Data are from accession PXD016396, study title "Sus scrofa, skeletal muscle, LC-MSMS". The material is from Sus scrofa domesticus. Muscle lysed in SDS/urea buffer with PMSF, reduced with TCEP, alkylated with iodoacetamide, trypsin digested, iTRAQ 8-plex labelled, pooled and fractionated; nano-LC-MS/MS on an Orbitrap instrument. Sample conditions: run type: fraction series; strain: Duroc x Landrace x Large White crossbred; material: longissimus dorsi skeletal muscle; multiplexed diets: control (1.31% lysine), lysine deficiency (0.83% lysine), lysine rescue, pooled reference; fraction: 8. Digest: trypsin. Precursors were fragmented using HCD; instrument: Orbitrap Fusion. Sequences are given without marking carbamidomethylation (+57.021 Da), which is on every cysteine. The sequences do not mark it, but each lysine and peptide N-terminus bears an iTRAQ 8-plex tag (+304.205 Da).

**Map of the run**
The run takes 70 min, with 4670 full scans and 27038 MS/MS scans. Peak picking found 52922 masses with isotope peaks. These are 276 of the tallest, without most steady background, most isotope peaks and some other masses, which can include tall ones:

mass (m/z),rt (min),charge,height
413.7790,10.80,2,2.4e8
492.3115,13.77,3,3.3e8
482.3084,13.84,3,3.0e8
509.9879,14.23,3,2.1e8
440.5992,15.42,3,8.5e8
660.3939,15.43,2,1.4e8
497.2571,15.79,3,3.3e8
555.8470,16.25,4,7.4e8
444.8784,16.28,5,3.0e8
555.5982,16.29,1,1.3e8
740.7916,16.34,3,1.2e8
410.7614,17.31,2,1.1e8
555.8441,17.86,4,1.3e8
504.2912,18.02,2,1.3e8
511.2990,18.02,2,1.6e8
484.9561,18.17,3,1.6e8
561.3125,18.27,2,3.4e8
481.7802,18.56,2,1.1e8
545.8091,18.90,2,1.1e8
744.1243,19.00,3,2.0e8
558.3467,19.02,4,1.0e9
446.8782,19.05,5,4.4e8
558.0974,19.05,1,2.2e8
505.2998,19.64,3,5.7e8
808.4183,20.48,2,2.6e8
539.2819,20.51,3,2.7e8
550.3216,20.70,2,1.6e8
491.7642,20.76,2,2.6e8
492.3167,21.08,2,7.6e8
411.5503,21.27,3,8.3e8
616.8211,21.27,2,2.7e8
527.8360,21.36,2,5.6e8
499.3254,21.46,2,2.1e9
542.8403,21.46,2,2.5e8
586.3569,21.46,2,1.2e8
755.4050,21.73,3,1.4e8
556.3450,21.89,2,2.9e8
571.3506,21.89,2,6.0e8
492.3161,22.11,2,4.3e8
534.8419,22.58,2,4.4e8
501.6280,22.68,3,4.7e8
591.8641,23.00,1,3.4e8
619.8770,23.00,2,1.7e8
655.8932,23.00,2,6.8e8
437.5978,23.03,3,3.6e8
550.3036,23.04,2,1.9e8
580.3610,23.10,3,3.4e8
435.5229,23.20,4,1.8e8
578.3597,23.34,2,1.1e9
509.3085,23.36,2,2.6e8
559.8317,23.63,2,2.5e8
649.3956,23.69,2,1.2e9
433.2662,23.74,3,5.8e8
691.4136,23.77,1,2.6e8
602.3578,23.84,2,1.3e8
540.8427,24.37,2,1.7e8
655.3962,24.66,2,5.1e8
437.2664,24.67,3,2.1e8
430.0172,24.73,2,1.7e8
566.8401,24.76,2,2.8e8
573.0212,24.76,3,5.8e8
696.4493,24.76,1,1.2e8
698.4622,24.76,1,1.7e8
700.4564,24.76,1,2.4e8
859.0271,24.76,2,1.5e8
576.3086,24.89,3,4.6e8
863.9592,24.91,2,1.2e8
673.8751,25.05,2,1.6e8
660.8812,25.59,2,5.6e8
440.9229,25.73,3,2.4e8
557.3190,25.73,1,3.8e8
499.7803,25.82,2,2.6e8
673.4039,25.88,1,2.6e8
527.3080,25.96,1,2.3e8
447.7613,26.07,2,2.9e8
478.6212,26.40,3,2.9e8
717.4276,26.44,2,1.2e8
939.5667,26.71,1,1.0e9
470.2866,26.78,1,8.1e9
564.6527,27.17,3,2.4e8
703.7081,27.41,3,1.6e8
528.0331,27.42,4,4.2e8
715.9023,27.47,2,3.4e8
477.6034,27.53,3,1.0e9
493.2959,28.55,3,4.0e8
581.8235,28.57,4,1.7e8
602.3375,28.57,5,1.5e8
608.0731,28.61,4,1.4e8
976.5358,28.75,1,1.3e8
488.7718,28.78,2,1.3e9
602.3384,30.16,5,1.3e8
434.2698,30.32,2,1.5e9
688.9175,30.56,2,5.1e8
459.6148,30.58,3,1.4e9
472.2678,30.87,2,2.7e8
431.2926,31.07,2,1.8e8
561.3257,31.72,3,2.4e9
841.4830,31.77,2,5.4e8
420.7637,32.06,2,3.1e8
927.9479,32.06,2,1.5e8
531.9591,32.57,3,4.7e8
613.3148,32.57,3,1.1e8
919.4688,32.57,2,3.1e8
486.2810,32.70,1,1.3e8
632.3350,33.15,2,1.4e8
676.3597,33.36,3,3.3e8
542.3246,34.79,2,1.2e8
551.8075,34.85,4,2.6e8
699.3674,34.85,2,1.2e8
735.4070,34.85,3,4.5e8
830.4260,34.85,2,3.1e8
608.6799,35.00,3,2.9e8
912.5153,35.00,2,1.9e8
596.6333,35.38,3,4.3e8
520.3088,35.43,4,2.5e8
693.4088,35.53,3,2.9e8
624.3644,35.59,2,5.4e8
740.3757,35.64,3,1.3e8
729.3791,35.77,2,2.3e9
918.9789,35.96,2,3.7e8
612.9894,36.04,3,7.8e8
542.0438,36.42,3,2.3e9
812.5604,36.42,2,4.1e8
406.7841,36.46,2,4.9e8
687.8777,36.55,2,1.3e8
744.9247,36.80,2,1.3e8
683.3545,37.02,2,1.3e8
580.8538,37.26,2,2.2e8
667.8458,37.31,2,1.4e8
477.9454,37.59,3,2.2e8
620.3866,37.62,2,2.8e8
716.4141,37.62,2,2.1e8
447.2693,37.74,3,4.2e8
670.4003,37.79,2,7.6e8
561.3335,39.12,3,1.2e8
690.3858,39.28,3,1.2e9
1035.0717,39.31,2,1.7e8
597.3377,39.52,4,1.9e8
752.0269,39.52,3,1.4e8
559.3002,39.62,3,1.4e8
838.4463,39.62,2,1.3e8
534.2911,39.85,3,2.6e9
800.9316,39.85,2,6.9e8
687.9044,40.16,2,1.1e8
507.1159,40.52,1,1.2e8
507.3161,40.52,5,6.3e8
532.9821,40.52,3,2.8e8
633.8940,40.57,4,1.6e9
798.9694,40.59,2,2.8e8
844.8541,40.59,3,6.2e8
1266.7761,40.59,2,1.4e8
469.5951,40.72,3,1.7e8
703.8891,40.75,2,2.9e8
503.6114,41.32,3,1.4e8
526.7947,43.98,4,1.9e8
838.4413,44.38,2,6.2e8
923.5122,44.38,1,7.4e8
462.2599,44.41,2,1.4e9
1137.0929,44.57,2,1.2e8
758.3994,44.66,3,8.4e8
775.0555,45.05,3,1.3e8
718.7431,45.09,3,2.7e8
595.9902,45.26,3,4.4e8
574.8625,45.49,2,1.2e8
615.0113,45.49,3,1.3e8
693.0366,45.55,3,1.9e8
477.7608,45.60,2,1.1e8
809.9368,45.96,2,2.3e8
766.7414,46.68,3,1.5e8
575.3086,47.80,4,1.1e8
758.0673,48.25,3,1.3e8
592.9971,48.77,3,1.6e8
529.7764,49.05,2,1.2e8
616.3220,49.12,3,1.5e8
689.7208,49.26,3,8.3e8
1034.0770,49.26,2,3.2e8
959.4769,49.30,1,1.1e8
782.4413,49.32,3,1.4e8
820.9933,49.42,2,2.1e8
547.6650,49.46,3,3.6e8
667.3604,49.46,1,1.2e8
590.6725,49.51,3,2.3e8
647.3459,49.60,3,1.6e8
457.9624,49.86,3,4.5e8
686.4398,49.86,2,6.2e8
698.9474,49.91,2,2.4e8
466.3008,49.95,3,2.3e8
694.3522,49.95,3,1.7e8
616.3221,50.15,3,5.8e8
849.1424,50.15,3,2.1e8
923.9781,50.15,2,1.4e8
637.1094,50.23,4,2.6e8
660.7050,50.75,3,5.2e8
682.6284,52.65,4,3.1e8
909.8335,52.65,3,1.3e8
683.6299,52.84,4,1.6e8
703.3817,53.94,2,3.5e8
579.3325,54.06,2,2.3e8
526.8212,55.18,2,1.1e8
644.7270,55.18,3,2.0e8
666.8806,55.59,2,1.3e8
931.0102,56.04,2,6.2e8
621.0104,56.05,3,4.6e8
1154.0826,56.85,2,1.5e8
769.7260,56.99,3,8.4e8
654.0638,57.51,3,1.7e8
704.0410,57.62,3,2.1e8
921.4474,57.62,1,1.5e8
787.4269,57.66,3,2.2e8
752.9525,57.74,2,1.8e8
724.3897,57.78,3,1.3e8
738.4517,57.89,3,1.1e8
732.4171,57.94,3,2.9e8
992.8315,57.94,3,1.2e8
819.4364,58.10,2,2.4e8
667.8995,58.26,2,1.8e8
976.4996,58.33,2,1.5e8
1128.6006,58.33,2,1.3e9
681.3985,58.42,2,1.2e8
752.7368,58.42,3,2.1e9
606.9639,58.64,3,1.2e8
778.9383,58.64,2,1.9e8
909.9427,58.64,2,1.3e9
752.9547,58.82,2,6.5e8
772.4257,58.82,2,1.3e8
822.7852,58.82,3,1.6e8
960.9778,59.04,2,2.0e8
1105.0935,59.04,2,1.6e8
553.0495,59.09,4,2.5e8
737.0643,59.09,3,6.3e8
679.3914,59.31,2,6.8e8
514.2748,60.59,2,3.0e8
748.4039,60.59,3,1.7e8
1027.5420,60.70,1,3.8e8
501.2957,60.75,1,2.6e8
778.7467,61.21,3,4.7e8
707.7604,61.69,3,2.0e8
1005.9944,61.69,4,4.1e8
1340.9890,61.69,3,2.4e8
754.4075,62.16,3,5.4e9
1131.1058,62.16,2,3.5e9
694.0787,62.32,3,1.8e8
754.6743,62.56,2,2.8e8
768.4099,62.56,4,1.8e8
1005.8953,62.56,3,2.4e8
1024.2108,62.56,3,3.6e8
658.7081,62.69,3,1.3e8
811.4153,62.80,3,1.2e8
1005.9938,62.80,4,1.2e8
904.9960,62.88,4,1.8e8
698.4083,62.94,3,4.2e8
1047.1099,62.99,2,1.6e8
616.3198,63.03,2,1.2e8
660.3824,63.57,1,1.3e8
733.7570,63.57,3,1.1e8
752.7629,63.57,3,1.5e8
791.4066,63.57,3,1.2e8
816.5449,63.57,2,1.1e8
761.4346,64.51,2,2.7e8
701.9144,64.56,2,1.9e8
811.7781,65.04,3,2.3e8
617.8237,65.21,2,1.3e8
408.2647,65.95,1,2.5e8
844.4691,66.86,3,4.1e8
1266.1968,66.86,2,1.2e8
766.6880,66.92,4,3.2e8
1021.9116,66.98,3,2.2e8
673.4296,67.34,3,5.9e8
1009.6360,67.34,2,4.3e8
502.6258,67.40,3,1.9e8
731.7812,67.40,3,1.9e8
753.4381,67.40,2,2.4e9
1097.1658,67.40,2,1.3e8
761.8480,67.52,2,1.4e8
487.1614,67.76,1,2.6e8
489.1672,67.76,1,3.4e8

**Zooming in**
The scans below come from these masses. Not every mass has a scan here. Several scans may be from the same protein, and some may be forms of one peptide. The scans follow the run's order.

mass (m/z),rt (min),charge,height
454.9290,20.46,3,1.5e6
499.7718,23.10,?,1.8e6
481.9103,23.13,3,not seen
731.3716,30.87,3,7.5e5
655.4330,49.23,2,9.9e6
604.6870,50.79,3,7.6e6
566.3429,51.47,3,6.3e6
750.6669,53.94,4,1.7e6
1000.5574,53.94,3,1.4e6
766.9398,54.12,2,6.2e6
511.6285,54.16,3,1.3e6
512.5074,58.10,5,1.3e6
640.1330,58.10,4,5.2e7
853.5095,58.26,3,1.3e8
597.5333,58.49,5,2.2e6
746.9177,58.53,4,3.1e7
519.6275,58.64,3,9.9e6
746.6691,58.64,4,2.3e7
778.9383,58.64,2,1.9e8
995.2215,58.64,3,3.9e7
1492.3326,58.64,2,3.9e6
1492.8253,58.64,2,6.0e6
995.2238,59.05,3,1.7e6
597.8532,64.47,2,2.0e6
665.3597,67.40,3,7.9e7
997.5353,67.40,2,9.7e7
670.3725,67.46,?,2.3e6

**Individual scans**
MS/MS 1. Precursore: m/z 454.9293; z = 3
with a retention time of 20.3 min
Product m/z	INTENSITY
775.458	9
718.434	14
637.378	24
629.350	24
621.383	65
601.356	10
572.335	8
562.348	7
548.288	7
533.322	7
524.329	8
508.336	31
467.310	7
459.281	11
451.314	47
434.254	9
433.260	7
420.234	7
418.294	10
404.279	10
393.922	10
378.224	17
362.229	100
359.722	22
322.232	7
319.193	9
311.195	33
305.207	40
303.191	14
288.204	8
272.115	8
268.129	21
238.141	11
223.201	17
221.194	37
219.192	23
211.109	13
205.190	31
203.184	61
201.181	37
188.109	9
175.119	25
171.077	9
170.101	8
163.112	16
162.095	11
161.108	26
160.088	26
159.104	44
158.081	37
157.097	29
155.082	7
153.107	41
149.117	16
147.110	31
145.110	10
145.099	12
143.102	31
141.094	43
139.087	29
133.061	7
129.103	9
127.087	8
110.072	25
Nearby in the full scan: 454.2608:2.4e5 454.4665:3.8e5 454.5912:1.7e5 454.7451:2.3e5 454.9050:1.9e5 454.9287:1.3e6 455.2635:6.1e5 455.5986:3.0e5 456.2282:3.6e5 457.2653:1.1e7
Peak assignments:
451.314  y1 +K
508.336  y2 +G
621.383  y3 +P(ox)
311.195  y3(2+)
362.229  b1 +G
459.281  b2 +P
572.335  b3 +P(ox)
629.350  b4 +G
601.356  a4
268.129  internal-PP(ox)G
305.207  intact tag
Peptide: GPP(ox)GP(ox)P(ox)GK
How sure: speculative
Next best: GP(ox)P(ox)GPP(ox)GK - speculative

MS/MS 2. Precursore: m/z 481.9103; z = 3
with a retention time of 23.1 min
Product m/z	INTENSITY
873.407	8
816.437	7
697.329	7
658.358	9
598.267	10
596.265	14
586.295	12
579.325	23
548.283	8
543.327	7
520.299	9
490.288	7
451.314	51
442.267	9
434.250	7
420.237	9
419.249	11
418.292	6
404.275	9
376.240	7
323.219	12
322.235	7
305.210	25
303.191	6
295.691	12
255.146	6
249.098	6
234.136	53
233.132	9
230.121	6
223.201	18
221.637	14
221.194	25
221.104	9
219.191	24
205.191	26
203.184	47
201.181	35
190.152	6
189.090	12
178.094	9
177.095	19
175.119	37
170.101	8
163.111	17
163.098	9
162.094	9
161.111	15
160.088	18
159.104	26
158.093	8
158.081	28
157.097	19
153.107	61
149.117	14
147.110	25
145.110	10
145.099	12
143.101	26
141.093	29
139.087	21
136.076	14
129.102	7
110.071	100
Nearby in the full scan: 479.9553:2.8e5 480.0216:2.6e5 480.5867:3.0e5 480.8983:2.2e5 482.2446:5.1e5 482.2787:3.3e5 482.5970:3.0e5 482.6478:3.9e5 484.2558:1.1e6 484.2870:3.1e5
Peak assignments:
175.119  y1 +R
586.295  y4 +YTF
873.407  y7 +GTE
442.267  b1 +H
221.637  b1(2+)
158.093  y1-NH3
697.329  y5-H2O
543.327  a2
110.071  immonium H
136.076  immonium Y
305.210  intact tag
Peptide: HEGTEYTFR
How sure: speculative
Next best: none in contention

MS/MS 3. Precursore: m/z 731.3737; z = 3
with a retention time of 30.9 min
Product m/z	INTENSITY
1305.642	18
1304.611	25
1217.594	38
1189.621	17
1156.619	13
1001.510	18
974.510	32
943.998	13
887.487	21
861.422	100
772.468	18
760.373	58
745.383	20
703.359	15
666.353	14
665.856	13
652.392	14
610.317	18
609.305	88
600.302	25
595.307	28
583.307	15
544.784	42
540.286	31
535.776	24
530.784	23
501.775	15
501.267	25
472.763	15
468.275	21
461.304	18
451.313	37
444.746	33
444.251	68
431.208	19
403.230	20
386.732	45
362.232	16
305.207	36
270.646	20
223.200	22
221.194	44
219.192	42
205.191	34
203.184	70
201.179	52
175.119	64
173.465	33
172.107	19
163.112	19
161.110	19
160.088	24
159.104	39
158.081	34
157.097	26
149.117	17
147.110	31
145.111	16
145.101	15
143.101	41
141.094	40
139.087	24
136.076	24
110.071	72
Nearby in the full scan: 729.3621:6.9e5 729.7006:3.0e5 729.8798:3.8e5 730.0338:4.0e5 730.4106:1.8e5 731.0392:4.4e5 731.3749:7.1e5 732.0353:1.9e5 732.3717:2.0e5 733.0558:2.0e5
Peak assignments:
175.119  y1 +R
403.230  y3 +VE
540.286  y4 +H
270.646  y4(2+)
703.359  y5 +Y
760.373  y6 +G
861.422  y7 +T
431.208  y7(2+)
974.510  y8 +I
1304.611  y12
772.468  b4
386.732  b4(2+)
887.487  b5 +D
444.251  b5(2+)
472.763  b6(2+) +G
501.267  b7(2+) +G
544.784  b8(2+) +S
1217.594  b9 +E
609.305  b9(2+)
665.856  b10(2+) +I
535.776  b8-H2O(2+)
600.302  b9-H2O(2+)
110.071  immonium H
136.076  immonium Y
666.353  b10(2+) isotope
Peptide: RPVDDGGSEITGYHVER isolated at M+1
How sure: firm
Next best: none in contention

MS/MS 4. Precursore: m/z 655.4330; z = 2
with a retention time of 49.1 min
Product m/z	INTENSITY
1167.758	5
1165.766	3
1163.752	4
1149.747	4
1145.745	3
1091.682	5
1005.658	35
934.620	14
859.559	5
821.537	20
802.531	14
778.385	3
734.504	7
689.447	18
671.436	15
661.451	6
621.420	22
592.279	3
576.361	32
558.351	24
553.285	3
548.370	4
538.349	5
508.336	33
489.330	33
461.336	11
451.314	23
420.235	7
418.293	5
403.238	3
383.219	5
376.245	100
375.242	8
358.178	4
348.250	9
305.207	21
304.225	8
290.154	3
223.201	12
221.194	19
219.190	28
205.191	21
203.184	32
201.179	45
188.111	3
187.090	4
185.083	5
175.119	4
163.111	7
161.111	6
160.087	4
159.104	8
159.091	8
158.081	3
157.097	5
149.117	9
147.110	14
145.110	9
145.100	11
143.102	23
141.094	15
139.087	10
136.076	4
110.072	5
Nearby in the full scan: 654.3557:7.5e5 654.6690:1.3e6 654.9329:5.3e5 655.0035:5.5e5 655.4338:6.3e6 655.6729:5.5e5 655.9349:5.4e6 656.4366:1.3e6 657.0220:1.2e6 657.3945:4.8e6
Peak assignments:
451.314  y1 +K
508.336  y2 +G
621.420  y3 +L
734.504  y4 +I
821.537  y5 +S
934.620  y6 +I
376.245  b1 +A
489.330  b2 +I
576.361  b3 +S
689.447  b4 +I
802.531  b5 +L
859.559  b6 +G
558.351  b3-H2O
671.436  b4-H2O
348.250  a1
461.336  a2
548.370  a3
661.451  a4
Peptide: AISILGK
How sure: firm
Next best: none in contention

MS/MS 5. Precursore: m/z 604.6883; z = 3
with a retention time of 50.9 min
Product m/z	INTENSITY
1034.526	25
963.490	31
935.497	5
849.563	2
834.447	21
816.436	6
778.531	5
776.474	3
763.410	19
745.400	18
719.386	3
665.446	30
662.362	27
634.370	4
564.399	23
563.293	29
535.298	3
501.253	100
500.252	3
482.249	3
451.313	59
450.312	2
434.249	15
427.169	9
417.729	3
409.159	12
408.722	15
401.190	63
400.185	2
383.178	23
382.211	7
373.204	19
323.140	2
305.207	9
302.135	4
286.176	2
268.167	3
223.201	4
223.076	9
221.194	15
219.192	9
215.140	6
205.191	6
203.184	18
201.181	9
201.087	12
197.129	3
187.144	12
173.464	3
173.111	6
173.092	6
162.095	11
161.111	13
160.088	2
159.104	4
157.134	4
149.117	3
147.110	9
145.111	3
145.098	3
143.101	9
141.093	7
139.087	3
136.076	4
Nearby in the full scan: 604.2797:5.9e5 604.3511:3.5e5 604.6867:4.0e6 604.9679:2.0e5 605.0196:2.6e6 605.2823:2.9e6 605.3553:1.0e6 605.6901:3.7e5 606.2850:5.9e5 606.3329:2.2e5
Peak assignments:
451.313  y1 +K
564.399  y2 +L
665.446  y3 +T
778.531  y4 +I
849.563  y5 +A
434.249  b1 +E
563.293  b2 +E
662.362  b3 +V
763.410  b4 +T
834.447  b5 +A
963.490  b6 +E
1034.526  b7 +A
745.400  b4-H2O
816.436  b5-H2O
535.298  a2
634.370  a3
935.497  a6
286.176  internal-AIT
302.135  internal-TAE
Peptide: EEVTAEAITLK
How sure: firm
Next best: none in contention

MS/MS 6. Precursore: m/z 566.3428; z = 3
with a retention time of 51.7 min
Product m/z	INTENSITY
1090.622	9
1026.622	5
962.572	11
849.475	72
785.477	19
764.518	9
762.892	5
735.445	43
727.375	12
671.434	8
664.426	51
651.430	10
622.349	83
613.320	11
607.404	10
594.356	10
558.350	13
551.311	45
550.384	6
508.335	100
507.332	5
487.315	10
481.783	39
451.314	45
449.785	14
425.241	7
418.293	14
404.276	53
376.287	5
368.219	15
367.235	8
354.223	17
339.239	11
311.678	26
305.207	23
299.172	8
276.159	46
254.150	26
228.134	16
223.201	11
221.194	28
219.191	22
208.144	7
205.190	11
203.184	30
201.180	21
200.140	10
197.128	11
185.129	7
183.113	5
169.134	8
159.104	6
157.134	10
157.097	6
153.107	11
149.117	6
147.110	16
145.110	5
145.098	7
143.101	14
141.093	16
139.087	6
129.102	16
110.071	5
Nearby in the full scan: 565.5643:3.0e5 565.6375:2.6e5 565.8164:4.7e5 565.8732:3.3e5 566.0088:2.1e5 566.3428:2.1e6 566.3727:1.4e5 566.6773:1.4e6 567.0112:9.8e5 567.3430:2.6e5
Peak assignments:
451.314  y1 +K
508.335  y2 +G
607.404  y3 +V
664.426  y4 +G
404.276  b1 +V
551.311  b2 +M(ox)
622.349  b3 +A
735.445  b4 +I
849.475  b5 +N
962.572  b6 +L
1090.622  b8 +AG
487.315  b2-CH4SO
558.350  b3-CH4SO
671.434  b4-CH4SO
785.477  b5-CH4SO
1026.622  b8-CH4SO
376.287  a1
594.356  a3
129.102  internal-GV-CO
157.097  internal-GV
157.134  internal-AI-CO
185.129  internal-AI
200.140  internal-IN-CO
228.134  internal-IN
299.172  internal-AIN
Peptide: VM(ox)AINLAGVGK
How sure: firm
Next best: none in contention

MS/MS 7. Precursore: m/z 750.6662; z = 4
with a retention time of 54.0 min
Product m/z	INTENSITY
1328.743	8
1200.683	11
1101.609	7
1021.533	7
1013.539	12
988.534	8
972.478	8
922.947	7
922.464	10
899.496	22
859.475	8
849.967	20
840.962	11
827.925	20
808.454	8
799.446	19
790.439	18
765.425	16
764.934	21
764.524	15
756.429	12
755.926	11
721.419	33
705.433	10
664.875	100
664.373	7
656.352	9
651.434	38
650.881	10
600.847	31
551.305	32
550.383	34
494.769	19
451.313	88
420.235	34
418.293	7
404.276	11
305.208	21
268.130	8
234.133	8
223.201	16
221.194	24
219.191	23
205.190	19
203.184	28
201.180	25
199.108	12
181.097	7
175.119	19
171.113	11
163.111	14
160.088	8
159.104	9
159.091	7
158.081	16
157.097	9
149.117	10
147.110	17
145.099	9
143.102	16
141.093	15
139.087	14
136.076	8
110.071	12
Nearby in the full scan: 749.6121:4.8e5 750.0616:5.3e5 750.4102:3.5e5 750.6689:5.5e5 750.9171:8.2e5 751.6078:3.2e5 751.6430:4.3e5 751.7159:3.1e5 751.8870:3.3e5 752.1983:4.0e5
Peak assignments:
451.313  y1 +K
550.383  y2 +V
651.434  y3 +T
764.524  y4 +L
420.235  b1 +D
988.534  b6
494.769  b6(2+)
1101.609  b7 +I
551.305  b7(2+)
1200.683  b8 +V
600.847  b8(2+)
1328.743  b9 +Q
664.875  b9(2+)
721.419  b10(2+) +I
764.934  b11(2+) +S
808.454  b12(2+) +S
656.352  b9-NH3(2+)
755.926  b11-H2O(2+)
756.429  b11-NH3(2+)
799.446  b12-H2O(2+)
849.967  b13-H2O(2+)
171.113  internal-TP-CO
181.097  internal-TP-H2O
199.108  internal-TP
Peptide: DIRPSDIVQISSTPTSSM(ox)LTVK
How sure: firm
Next best: none in contention

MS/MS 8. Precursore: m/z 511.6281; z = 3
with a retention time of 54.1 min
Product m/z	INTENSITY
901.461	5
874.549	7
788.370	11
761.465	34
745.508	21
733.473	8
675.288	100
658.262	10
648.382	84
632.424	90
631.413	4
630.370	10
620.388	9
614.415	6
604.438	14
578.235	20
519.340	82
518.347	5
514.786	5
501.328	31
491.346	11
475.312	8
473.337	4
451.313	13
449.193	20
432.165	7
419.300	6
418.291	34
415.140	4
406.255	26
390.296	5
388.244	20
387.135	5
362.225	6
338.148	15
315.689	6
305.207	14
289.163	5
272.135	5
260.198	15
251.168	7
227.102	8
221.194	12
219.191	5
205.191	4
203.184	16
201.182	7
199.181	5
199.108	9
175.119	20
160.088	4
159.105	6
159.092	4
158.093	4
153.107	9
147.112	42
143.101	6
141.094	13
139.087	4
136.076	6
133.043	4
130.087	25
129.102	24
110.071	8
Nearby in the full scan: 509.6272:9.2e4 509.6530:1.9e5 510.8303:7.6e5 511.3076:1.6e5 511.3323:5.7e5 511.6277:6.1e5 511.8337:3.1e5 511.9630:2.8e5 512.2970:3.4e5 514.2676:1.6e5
Peak assignments:
175.119  y1 +R
289.163  y2 +N
449.193  y3 +C
578.235  y4 +E
675.288  y5 +P
338.148  y5(2+)
788.370  y6 +I
901.461  y7 +I
406.255  b1 +T
519.340  b2 +L
632.424  b3 +L
745.508  b4 +I
158.093  y1-NH3
272.135  y2-NH3
432.165  y3-NH3
658.262  y5-NH3
501.328  b2-H2O
614.415  b3-H2O
491.346  a2
604.438  a3
199.108  internal-PE-CO
227.102  internal-PE
387.135  internal-PEC
133.043  immonium C(cam)
Peptide: TLLIIPECNR
How sure: firm
Next best: none in contention

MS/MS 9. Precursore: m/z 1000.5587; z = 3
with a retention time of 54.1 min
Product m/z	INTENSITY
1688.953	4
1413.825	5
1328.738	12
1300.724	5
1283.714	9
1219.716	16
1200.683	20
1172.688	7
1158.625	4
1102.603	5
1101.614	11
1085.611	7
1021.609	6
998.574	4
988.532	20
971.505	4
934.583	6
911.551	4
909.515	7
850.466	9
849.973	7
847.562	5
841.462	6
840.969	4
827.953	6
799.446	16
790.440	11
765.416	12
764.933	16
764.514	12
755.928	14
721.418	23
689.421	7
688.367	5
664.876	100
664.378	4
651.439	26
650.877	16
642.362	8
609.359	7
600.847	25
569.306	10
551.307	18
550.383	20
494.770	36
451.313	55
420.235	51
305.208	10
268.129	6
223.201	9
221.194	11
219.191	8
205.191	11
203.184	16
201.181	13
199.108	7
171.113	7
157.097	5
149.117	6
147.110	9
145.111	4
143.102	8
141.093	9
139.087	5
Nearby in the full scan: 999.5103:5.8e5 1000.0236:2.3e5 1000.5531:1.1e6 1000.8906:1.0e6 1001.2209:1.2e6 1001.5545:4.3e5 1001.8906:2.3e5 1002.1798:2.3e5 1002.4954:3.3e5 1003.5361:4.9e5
The same neutral mass as scan 7, in a different charge state and at about the same time. Recurring here: scan 7's b9, b9(2+), b10(2+), b11(2+), y1, y2, y3 and y4.
Peak assignments:
451.313  y1 +K
550.383  y2 +V
651.439  y3 +T
764.514  y4 +L
911.551  y5 +M(ox)
998.574  y6 +S
1085.611  y7 +S
1283.714  y9 +PT
642.362  y9(2+)
420.235  b1 +D
689.421  b3 +IR
988.532  b6 +PSD
494.770  b6(2+)
1101.614  b7 +I
551.307  b7(2+)
1200.683  b8 +V
600.847  b8(2+)
1328.738  b9 +Q
664.876  b9(2+)
721.418  b10(2+) +I
764.933  b11(2+) +S
934.583  y6-CH4SO
1021.609  y7-CH4SO
1219.716  y9-CH4SO
827.953  y13-NH3(2+)
971.505  b6-NH3
755.928  b11-H2O(2+)
799.446  b12-H2O(2+)
849.973  b13-H2O(2+)
850.466  b13-NH3(2+)
1172.688  a8
171.113  internal-TP-CO
199.108  internal-TP
Peptide: DIRPSDIVQISSTPTSSM(ox)LTVK
How sure: firm
Next best: none in contention

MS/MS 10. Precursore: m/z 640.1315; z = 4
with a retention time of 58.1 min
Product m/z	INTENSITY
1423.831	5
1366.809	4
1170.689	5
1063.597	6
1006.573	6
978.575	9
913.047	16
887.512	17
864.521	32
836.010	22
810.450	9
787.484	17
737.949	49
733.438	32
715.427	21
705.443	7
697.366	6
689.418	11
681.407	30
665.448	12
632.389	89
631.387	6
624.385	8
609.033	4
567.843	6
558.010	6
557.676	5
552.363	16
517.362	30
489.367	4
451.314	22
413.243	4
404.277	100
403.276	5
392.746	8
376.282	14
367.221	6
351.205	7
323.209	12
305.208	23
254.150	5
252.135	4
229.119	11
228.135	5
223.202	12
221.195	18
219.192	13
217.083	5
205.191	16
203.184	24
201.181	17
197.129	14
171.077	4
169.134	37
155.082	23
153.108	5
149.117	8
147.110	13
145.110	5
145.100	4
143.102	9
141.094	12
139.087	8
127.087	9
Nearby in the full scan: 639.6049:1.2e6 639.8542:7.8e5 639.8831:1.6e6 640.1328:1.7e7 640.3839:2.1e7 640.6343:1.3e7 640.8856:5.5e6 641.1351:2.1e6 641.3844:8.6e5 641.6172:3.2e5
Peak assignments:
451.314  y1 +K
552.363  y2 +T
665.448  y3 +I
978.575  y6 +PTD
567.843  y7(2+) +R
624.385  y8(2+) +L
681.407  y9(2+) +N
737.949  y10(2+) +L
787.484  y11(2+) +V
836.010  y12(2+) +P
557.676  y12(3+)
864.521  y13(2+) +G
913.047  y14(2+) +P
609.033  y14(3+)
404.277  b1 +V
517.362  b2 +L
632.389  b3 +D
733.438  b4 +T
887.512  b6 +PG
1423.831  b11
715.427  b4-H2O
376.282  a1
489.367  a2
705.443  a4
127.087  internal-PG-CO
155.082  internal-PG
169.134  internal-PV-CO
197.129  internal-PV
217.083  internal-DT
228.135  internal-LN
229.119  internal-LD
252.135  internal-PGP
254.150  internal-GPV
351.205  internal-PGPV
558.010  y12(3+) isotope
Peptide: VLDTPGPVLNLRPTDITK
How sure: firm
Next best: none in contention

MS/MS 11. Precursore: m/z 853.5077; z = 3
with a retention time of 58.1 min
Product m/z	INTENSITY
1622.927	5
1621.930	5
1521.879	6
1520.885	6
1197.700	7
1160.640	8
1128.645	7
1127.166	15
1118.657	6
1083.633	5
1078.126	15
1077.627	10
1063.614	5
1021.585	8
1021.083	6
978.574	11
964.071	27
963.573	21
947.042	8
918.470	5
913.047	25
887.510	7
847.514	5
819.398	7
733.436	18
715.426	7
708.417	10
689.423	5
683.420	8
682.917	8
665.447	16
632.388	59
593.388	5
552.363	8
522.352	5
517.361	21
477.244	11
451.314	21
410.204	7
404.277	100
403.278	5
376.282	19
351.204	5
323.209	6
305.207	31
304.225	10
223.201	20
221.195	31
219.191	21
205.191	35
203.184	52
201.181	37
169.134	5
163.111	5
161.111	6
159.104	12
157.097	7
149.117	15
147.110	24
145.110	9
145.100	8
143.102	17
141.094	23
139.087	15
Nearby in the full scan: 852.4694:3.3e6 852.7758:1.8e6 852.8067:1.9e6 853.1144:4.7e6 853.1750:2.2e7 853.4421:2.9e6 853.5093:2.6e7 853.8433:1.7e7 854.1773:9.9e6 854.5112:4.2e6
Peak assignments:
451.314  y1 +K
552.363  y2 +T
665.447  y3 +I
978.574  y6 +PTD
913.047  y14(2+)
963.573  y15(2+) +T
1021.083  y16(2+) +D
1077.627  y17(2+) +L
404.277  b1 +V
517.361  b2 +L
632.388  b3 +D
733.436  b4 +T
887.510  b6 +PG
1083.633  b8 +PV
947.042  b15(2+)
715.426  b4-H2O
376.282  a1
847.514  precursor-NH3(3+)
351.204  internal-PGPV
964.071  y15(2+) isotope
1021.585  y16(2+) isotope
1078.126  y17(2+) isotope
Peptide: VLDTPGPVLNLRPTDITK isolated at M+1
How sure: firm
Next best: none in contention

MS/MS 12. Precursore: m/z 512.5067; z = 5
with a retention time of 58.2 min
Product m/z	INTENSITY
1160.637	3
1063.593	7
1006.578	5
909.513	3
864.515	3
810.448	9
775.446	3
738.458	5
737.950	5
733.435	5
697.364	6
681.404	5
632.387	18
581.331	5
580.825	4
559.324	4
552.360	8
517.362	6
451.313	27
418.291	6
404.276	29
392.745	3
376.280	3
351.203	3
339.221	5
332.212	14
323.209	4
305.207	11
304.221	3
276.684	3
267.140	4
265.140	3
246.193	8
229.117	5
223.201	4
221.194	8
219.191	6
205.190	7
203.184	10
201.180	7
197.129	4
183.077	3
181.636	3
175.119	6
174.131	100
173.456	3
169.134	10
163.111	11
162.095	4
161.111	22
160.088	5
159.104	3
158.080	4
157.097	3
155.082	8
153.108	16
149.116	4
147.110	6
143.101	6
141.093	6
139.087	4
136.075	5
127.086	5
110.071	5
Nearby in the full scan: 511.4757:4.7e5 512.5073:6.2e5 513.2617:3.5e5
Peak assignments:
451.313  y1 +K
552.360  y2 +T
276.684  y2(2+)
681.404  y9(2+)
737.950  y10(2+) +L
864.515  y13(2+) +GPV
404.276  b1 +V
517.362  b2 +L
632.387  b3 +D
733.435  b4 +T
559.324  y7-NH3(2+)
376.280  a1
738.458  y10(2+) isotope
Peptide: VLDTPGPVLNLRPTDITK isolated at M+1
How sure: firm
Next best: none in contention

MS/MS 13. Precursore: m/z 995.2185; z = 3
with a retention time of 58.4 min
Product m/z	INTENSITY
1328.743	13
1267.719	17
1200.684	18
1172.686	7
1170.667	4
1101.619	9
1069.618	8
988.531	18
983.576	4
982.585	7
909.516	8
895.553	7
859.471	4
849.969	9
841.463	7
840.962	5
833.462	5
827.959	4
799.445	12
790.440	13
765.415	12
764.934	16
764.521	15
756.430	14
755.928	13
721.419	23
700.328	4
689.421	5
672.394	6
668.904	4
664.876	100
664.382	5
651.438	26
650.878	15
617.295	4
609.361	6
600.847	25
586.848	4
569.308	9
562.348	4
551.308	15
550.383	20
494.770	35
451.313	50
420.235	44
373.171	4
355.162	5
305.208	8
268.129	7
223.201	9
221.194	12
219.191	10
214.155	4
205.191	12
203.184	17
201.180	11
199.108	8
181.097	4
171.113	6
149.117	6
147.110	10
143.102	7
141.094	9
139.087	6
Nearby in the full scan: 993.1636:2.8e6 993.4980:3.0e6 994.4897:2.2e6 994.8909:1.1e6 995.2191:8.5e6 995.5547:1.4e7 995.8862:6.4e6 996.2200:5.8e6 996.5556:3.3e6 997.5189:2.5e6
Compared with scan 7, the neutral mass is about 16.00 Da lighter. Shared peaks include that scan's b9, b9(2+), b10(2+), b11(2+), y1, y2, y3 and y4.
Peak assignments:
451.313  y1 +K
550.383  y2 +V
651.438  y3 +T
764.521  y4 +L
895.553  y5 +M
982.585  y6 +S
1069.618  y7 +S
1170.667  y8 +T
1267.719  y9 +P
420.235  b1 +D
689.421  b3 +IR
988.531  b6 +PSD
494.770  b6(2+)
1101.619  b7 +I
551.308  b7(2+)
1200.684  b8 +V
600.847  b8(2+)
1328.743  b9 +Q
664.876  b9(2+)
721.419  b10(2+) +I
764.934  b11(2+) +S
672.394  b3-NH3
755.928  b11-H2O(2+)
799.445  b12-H2O(2+)
849.969  b13-H2O(2+)
1172.686  a8
171.113  internal-TP-CO
181.097  internal-TP-H2O
199.108  internal-TP
373.171  internal-SSTP
617.295  internal-PTSSML
756.430  b11-H2O(2+) isotope
Peptide: DIRPSDIVQISSTPTSSMLTVK
How sure: firm
Next best: none in contention

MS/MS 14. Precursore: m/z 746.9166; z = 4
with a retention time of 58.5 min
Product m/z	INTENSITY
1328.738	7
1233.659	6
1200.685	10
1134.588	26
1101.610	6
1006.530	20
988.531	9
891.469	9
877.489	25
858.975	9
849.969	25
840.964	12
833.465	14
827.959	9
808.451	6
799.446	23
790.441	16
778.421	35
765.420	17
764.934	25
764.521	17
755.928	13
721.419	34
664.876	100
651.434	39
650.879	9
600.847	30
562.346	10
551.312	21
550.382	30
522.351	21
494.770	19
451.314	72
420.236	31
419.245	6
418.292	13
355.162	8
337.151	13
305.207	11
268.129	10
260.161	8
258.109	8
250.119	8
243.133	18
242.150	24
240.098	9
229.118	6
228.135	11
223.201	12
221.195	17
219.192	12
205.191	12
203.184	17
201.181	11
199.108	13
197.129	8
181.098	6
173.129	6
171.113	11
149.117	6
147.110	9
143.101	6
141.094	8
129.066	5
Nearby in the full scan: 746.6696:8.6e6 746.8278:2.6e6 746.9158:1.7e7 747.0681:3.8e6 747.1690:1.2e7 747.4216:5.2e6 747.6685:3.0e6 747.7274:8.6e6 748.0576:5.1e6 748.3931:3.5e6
Peak assignments:
451.314  y1 +K
550.382  y2 +V
651.434  y3 +T
764.521  y4 +L
420.236  b1 +D
988.531  b6
494.770  b6(2+)
1101.610  b7 +I
551.312  b7(2+)
1200.685  b8 +V
600.847  b8(2+)
1328.738  b9 +Q
664.876  b9(2+)
721.419  b10(2+) +I
764.934  b11(2+) +S
808.451  b12(2+) +S
858.975  b13(2+) +T
755.928  b11-H2O(2+)
799.446  b12-H2O(2+)
849.969  b13-H2O(2+)
171.113  internal-TP-CO
181.098  internal-TP-H2O
199.108  internal-TP
228.135  internal-VQ
229.118  internal-DI
242.150  internal-QI
Peptide: DIRPSDIVQISSTPTSSMLTVK isolated at M+1
How sure: firm
Next best: none in contention

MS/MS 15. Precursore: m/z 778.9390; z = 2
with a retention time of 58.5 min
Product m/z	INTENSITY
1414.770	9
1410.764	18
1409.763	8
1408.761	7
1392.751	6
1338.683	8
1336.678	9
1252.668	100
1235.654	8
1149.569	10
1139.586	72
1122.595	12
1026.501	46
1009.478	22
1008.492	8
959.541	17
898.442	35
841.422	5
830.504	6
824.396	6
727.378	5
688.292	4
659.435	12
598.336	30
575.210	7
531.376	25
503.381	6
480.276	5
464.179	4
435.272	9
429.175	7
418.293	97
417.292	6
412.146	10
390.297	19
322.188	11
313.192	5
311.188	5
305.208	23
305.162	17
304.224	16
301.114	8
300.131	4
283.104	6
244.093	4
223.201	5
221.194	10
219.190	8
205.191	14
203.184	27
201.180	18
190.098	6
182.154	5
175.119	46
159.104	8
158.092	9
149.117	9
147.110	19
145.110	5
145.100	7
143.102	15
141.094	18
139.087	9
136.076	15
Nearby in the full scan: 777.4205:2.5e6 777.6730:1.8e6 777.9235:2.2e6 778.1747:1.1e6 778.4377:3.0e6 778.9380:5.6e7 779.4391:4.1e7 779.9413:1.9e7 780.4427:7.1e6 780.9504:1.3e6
Peak assignments:
175.119  y1 +R
322.188  y2 +F
435.272  y3 +L
598.336  y4 +Y
727.378  y5 +E
841.422  y6 +N
898.442  y7 +G
1026.501  y8 +Q
1139.586  y9 +I
418.293  b1 +L
531.376  b2 +I
659.435  b3 +Q
830.504  b5 +GN
959.541  b6 +E
158.092  y1-NH3
305.162  y2-NH3
824.396  y6-NH3
1008.492  y8-H2O
1009.478  y8-NH3
503.381  a2
244.093  internal-NE
283.104  internal-GNE-H2O
300.131  internal-QGN
301.114  internal-GNE
429.175  internal-QGNE
464.179  internal-GNEY
136.076  immonium Y
Peptide: LIQGNEYLFR
How sure: firm
Next best: none in contention

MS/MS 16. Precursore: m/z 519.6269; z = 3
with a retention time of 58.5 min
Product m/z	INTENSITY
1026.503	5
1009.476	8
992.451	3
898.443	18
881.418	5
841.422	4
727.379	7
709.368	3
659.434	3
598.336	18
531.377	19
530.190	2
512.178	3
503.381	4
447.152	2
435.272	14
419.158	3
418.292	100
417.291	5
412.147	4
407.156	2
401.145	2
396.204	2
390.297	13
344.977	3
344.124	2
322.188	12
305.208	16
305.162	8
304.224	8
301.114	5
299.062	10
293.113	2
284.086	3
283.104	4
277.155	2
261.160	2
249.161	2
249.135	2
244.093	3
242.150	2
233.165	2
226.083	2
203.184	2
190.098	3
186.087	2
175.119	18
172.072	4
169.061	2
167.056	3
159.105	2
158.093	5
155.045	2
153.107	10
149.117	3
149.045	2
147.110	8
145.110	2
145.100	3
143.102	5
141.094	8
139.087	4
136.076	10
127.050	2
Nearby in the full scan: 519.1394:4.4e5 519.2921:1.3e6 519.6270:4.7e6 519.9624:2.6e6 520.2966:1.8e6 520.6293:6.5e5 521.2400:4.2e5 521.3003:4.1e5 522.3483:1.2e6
The same neutral mass as scan 15, in a different charge state and at about the same time. The peaks in common include scan 15's y1, y2, y3, y4, y5, y6, y7 and y8.
Peak assignments:
175.119  y1 +R
322.188  y2 +F
435.272  y3 +L
598.336  y4 +Y
727.379  y5 +E
841.422  y6 +N
898.443  y7 +G
1026.503  y8 +Q
531.377  b2 +LI
659.434  b3 +Q
158.093  y1-NH3
305.162  y2-NH3
709.368  y5-H2O
881.418  y7-NH3
1009.476  y8-NH3
172.072  internal-GN
186.087  internal-QG
226.083  internal-NE-H2O
233.165  internal-LF-CO
242.150  internal-IQ
244.093  internal-NE
249.161  internal-YL-CO
261.160  internal-LF
277.155  internal-YL
283.104  internal-GNE-H2O
293.113  internal-EY
301.114  internal-GNE
407.156  internal-NEY
136.076  immonium Y
Peptide: LIQGNEYLFR
How sure: firm
Next best: none in contention

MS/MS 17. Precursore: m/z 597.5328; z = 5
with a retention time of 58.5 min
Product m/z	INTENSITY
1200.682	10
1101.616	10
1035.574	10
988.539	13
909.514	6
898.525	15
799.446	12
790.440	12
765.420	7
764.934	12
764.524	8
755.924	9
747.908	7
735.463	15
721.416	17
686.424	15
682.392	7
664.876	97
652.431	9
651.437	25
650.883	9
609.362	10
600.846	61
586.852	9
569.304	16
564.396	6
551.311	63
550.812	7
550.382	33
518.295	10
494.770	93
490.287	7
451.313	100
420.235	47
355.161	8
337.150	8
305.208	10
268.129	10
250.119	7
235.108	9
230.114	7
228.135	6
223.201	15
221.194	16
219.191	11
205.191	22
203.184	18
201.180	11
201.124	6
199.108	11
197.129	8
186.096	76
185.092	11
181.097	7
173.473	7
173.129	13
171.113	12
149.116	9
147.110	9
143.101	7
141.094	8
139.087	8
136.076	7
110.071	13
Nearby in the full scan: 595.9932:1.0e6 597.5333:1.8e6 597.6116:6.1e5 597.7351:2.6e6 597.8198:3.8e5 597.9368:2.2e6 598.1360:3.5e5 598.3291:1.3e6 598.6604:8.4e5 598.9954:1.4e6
The same neutral mass as scan 13, in a different charge state and at about the same time. Recurring here: scan 13's b8(2+), b9(2+), b10(2+), b11(2+), y1, y2, y3 and y4.
Peak assignments:
451.313  y1 +K
550.382  y2 +V
651.437  y3 +T
764.524  y4 +L
420.235  b1 +D
988.539  b6
494.770  b6(2+)
1101.616  b7 +I
551.311  b7(2+)
1200.682  b8 +V
600.846  b8(2+)
664.876  b9(2+) +Q
721.416  b10(2+) +I
764.934  b11(2+) +S
755.924  b11-H2O(2+)
799.446  b12-H2O(2+)
171.113  internal-TP-CO
173.129  internal-IS-CO
181.097  internal-TP-H2O
185.092  internal-PS
199.108  internal-TP
201.124  internal-IS
228.135  internal-VQ
Peptide: DIRPSDIVQISSTPTSSMLTVK
How sure: firm
Next best: none in contention

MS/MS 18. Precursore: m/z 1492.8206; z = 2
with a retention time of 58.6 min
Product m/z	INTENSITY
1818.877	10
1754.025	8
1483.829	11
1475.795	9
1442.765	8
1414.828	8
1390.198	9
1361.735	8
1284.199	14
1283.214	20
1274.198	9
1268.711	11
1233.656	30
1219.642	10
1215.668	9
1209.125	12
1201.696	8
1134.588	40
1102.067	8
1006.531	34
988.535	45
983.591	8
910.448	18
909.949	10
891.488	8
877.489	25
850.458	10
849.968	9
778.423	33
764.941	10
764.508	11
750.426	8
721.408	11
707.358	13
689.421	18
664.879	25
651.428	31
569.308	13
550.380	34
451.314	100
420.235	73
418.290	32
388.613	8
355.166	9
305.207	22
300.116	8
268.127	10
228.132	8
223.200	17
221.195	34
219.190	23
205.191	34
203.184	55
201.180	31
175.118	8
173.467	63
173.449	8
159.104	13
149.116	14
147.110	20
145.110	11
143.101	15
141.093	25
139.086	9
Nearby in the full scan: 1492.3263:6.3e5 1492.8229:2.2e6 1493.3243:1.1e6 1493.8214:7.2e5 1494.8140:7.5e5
Peak assignments:
451.314  y1 +K
550.380  y2 +V
651.428  y3 +T
764.508  y4 +L
420.235  b1 +D
689.421  b3 +IR
988.535  b6 +PSD
1274.198  y21-NH3(2+)
849.968  b13-H2O(2+)
850.458  b13-NH3(2+)
1102.067  b18-NH3(2+)
1209.125  b20-NH3(2+)
300.116  internal-PSD
305.207  intact tag
Peptide: DIRPSDIVQISSTPTSSMLTVK isolated at M+1
How sure: good
Next best: none in contention

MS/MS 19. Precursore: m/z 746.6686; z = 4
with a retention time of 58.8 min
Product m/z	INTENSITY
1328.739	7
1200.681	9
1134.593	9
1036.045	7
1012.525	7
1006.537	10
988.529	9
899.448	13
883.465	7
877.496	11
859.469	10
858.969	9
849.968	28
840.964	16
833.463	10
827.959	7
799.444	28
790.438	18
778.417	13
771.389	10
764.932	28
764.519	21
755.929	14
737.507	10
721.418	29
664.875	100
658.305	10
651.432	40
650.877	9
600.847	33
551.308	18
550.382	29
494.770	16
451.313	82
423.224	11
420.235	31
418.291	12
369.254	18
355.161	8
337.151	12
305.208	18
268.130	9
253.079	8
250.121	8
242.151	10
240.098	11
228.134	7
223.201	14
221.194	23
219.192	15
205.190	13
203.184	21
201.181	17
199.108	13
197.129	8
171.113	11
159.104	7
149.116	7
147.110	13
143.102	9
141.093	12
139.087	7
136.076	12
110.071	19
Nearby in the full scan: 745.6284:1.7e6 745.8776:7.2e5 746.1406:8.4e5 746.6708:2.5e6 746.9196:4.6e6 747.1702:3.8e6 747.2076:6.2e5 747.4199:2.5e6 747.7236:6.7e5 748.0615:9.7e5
The same neutral mass as scan 13, in a different charge state and at about the same time. The peaks in common include that scan's b9, b9(2+), b10(2+), b11(2+), y1, y2, y3 and y4.
Peak assignments:
451.313  y1 +K
550.382  y2 +V
651.432  y3 +T
764.519  y4 +L
420.235  b1 +D
988.529  b6
494.770  b6(2+)
551.308  b7(2+) +I
1200.681  b8 +V
600.847  b8(2+)
1328.739  b9 +Q
664.875  b9(2+)
721.418  b10(2+) +I
764.932  b11(2+) +S
858.969  b13(2+) +ST
755.929  b11-H2O(2+)
799.444  b12-H2O(2+)
849.968  b13-H2O(2+)
1036.045  b17-H2O(2+)
171.113  internal-TP-CO
199.108  internal-TP
228.134  internal-VQ
242.151  internal-QI
305.208  intact tag
859.469  b13(2+) isotope
Peptide: DIRPSDIVQISSTPTSSMLTVK
How sure: firm
Next best: none in contention

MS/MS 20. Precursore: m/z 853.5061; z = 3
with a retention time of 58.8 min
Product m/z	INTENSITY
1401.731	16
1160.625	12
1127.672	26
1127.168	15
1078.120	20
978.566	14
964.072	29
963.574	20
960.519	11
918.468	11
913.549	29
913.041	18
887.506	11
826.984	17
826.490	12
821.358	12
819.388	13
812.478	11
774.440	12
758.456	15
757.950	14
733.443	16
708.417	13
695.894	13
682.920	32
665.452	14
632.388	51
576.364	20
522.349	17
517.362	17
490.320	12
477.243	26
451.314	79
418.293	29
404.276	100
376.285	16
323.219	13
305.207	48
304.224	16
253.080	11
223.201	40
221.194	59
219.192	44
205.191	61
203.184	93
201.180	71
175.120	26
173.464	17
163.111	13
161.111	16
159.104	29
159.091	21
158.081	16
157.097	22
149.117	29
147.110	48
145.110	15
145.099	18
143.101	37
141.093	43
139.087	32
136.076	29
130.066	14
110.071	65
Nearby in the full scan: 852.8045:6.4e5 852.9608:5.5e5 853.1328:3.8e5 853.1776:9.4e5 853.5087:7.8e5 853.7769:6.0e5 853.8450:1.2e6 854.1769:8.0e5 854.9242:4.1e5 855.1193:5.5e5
Peak assignments:
451.314  y1 +K
665.452  y3 +IT
978.566  y6 +PTD
913.041  y14(2+)
963.574  y15(2+) +T
404.276  b1 +V
517.362  b2 +L
632.388  b3 +D
733.443  b4 +T
887.506  b6 +PG
826.984  y12-H2O(2+)
812.478  b5-H2O
376.285  a1
913.549  y14(2+) isotope
964.072  y15(2+) isotope
Peptide: VLDTPGPVLNLRPTDITK isolated at M+1
How sure: good
Next best: none in contention

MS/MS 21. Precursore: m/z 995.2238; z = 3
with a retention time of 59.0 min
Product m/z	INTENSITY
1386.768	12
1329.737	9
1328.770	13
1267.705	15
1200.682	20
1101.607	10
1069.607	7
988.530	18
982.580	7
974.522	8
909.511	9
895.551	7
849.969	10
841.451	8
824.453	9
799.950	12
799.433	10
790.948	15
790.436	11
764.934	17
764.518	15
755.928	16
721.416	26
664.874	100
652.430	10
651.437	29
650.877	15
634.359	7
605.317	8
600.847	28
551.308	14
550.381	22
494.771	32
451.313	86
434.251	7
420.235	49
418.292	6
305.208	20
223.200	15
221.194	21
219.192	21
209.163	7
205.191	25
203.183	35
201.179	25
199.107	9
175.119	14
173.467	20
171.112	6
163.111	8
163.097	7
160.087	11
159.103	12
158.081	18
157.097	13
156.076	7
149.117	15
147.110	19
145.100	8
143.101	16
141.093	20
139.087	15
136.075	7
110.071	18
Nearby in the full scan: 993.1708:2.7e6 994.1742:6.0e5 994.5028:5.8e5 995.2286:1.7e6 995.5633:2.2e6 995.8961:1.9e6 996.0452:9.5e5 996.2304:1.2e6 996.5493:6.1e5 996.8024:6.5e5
The same neutral mass as scan 19, at another charge and at about the same time. The peaks in common include scan 19's b8(2+), b9(2+), b10(2+), b11(2+), y1, y2, y3 and y4.
Peak assignments:
451.313  y1 +K
550.381  y2 +V
651.437  y3 +T
764.518  y4 +L
895.551  y5 +M
982.580  y6 +S
1069.607  y7 +S
1267.705  y9 +PT
634.359  y9(2+)
420.235  b1 +D
988.530  b6
494.771  b6(2+)
1101.607  b7 +I
551.308  b7(2+)
1200.682  b8 +V
600.847  b8(2+)
1328.770  b9 +Q
664.874  b9(2+)
721.416  b10(2+) +I
764.934  b11(2+) +S
755.928  b11-H2O(2+)
799.433  b12-H2O(2+)
799.950  b12-NH3(2+)
849.969  b13-H2O(2+)
171.112  internal-TP-CO
199.107  internal-TP
305.208  intact tag
Peptide: DIRPSDIVQISSTPTSSMLTVK
How sure: firm
Next best: none in contention

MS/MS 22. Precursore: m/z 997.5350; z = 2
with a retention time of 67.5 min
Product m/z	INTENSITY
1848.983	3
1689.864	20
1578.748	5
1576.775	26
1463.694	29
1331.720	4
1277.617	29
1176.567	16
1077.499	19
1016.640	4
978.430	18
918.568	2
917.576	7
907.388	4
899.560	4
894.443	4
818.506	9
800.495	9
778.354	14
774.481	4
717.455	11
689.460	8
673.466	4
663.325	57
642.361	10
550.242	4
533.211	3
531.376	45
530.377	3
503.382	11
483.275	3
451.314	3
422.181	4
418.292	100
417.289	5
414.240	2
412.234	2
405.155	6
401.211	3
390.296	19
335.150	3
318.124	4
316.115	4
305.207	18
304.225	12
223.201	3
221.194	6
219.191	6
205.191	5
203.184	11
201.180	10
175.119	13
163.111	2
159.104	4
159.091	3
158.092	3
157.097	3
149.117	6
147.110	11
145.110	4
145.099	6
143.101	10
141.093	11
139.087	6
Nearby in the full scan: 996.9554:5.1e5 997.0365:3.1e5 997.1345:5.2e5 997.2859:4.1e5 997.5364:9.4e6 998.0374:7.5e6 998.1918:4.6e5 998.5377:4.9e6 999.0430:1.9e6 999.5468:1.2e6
Peak assignments:
175.119  y1 +R
335.150  y2 +C
422.181  y3 +S
550.242  y4 +Q
663.325  y5 +I
778.354  y6 +D
907.388  y7 +E
978.430  y8 +A
1077.499  y9 +V
1176.567  y10 +V
1277.617  y11 +T
1463.694  y12 +W
1576.775  y13 +L
418.292  b1 +L
531.376  b2 +L
717.455  b3 +W
818.506  b4 +T
917.576  b5 +V
1016.640  b6 +V
158.092  y1-NH3
318.124  y2-NH3
405.155  y3-NH3
533.211  y4-NH3
800.495  b4-H2O
899.560  b5-H2O
390.296  a1
503.382  a2
689.460  a3
316.115  internal-AED
159.091  immonium W
Peptide: LLWTVVAEDIQSCR
How sure: firm
Next best: none in contention

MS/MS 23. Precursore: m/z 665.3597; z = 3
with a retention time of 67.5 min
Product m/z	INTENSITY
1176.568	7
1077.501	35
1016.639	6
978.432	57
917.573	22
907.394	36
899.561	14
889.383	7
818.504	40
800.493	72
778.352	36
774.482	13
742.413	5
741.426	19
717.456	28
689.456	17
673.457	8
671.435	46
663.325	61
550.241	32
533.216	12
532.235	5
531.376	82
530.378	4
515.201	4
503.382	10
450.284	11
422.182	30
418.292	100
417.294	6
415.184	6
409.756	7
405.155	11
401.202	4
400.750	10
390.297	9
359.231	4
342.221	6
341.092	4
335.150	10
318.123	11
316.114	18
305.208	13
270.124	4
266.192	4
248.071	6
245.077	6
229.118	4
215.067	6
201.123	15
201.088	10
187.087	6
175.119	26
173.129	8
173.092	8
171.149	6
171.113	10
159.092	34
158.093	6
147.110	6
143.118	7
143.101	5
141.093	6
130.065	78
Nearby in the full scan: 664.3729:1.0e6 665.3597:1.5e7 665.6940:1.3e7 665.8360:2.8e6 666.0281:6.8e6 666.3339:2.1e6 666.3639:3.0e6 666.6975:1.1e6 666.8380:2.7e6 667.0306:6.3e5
Same neutral mass as scan 22, at another charge and at about the same time. The peaks in common include that scan's y3, y4, y5, y6, y7, y8, y9 and y10.
Peak assignments:
175.119  y1 +R
335.150  y2 +C
422.182  y3 +S
550.241  y4 +Q
663.325  y5 +I
778.352  y6 +D
907.394  y7 +E
978.432  y8 +A
1077.501  y9 +V
1176.568  y10 +V
531.376  b2 +LL
717.456  b3 +W
818.504  b4 +T
917.573  b5 +V
1016.639  b6 +V
158.093  y1-NH3
318.123  y2-NH3
405.155  y3-NH3
532.235  y4-H2O
533.216  y4-NH3
889.383  y7-H2O
800.493  b4-H2O
899.561  b5-H2O
503.382  a2
143.118  internal-VA-CO
171.113  internal-VA
173.092  internal-AE-CO
173.129  internal-TV-CO
201.088  internal-AE
201.123  internal-TV
229.118  internal-DI
245.077  internal-ED
248.071  internal-SC
316.114  internal-AED
415.184  internal-VAED
159.092  immonium W
Peptide: LLWTVVAEDIQSCR
How sure: firm
Next best: none in contention

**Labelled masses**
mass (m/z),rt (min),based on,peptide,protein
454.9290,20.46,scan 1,GPP(ox)GP(ox)P(ox)GK (only a guess),"Titin (A0A480SN35), if the peptide is right"
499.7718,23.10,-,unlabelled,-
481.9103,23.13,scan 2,HEGTEYTFR (only a guess),"Titin (A0A480SN35), if the peptide is right"
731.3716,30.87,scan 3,RPVDDGGSEITGYHVER isolated at M+1,Titin (A0A480SN35)
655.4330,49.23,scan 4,AISILGK,Titin (A0A480SN35)
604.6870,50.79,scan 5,EEVTAEAITLK,Titin (A0A480SN35)
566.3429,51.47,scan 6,VM(ox)AINLAGVGK,Titin (A0A480SN35)
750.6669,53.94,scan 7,DIRPSDIVQISSTPTSSM(ox)LTVK,Titin (A0A480SN35)
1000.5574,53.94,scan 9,DIRPSDIVQISSTPTSSM(ox)LTVK,Titin (A0A480SN35)
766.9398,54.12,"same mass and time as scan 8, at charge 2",TLLIIPECNR,Titin (A0A480SN35)
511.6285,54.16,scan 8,TLLIIPECNR,Titin (A0A480SN35)
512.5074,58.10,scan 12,VLDTPGPVLNLRPTDITK isolated at M+1,Titin (A0A480SN35)
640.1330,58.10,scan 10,VLDTPGPVLNLRPTDITK,Titin (A0A480SN35)
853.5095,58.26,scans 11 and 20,VLDTPGPVLNLRPTDITK isolated at M+1,Titin (A0A480SN35)
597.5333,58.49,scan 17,DIRPSDIVQISSTPTSSMLTVK,Titin (A0A480SN35)
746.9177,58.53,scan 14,DIRPSDIVQISSTPTSSMLTVK isolated at M+1,Titin (A0A480SN35)
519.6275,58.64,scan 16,LIQGNEYLFR,Titin (A0A480SN35)
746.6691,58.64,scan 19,DIRPSDIVQISSTPTSSMLTVK,Titin (A0A480SN35)
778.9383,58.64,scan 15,LIQGNEYLFR,Titin (A0A480SN35)
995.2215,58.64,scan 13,DIRPSDIVQISSTPTSSMLTVK,Titin (A0A480SN35)
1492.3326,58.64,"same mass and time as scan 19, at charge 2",DIRPSDIVQISSTPTSSMLTVK,Titin (A0A480SN35)
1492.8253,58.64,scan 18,DIRPSDIVQISSTPTSSMLTVK isolated at M+1,Titin (A0A480SN35)
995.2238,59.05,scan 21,DIRPSDIVQISSTPTSSMLTVK,Titin (A0A480SN35)
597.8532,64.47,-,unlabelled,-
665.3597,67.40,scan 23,LLWTVVAEDIQSCR,Titin (A0A480SN35)
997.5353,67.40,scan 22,LLWTVVAEDIQSCR,Titin (A0A480SN35)
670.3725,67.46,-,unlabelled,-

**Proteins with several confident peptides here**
- Scans 3, 4, 5, 6, 7, 8, 9, 10, 11, 12, 13, 14, 15, 16, 17, 18, 19, 20, 21, 22 and 23: 9 peptides of Titin (A0A480SN35). These scans cover residues 14861-14871, 15025-15035, 15175-15181, 15194-15215, 15292-15305, 15311-15320, 15369-15385, 15605-15614 and 15639-15656 of its 28113 residues. Scans 1 and 2 may belong here too.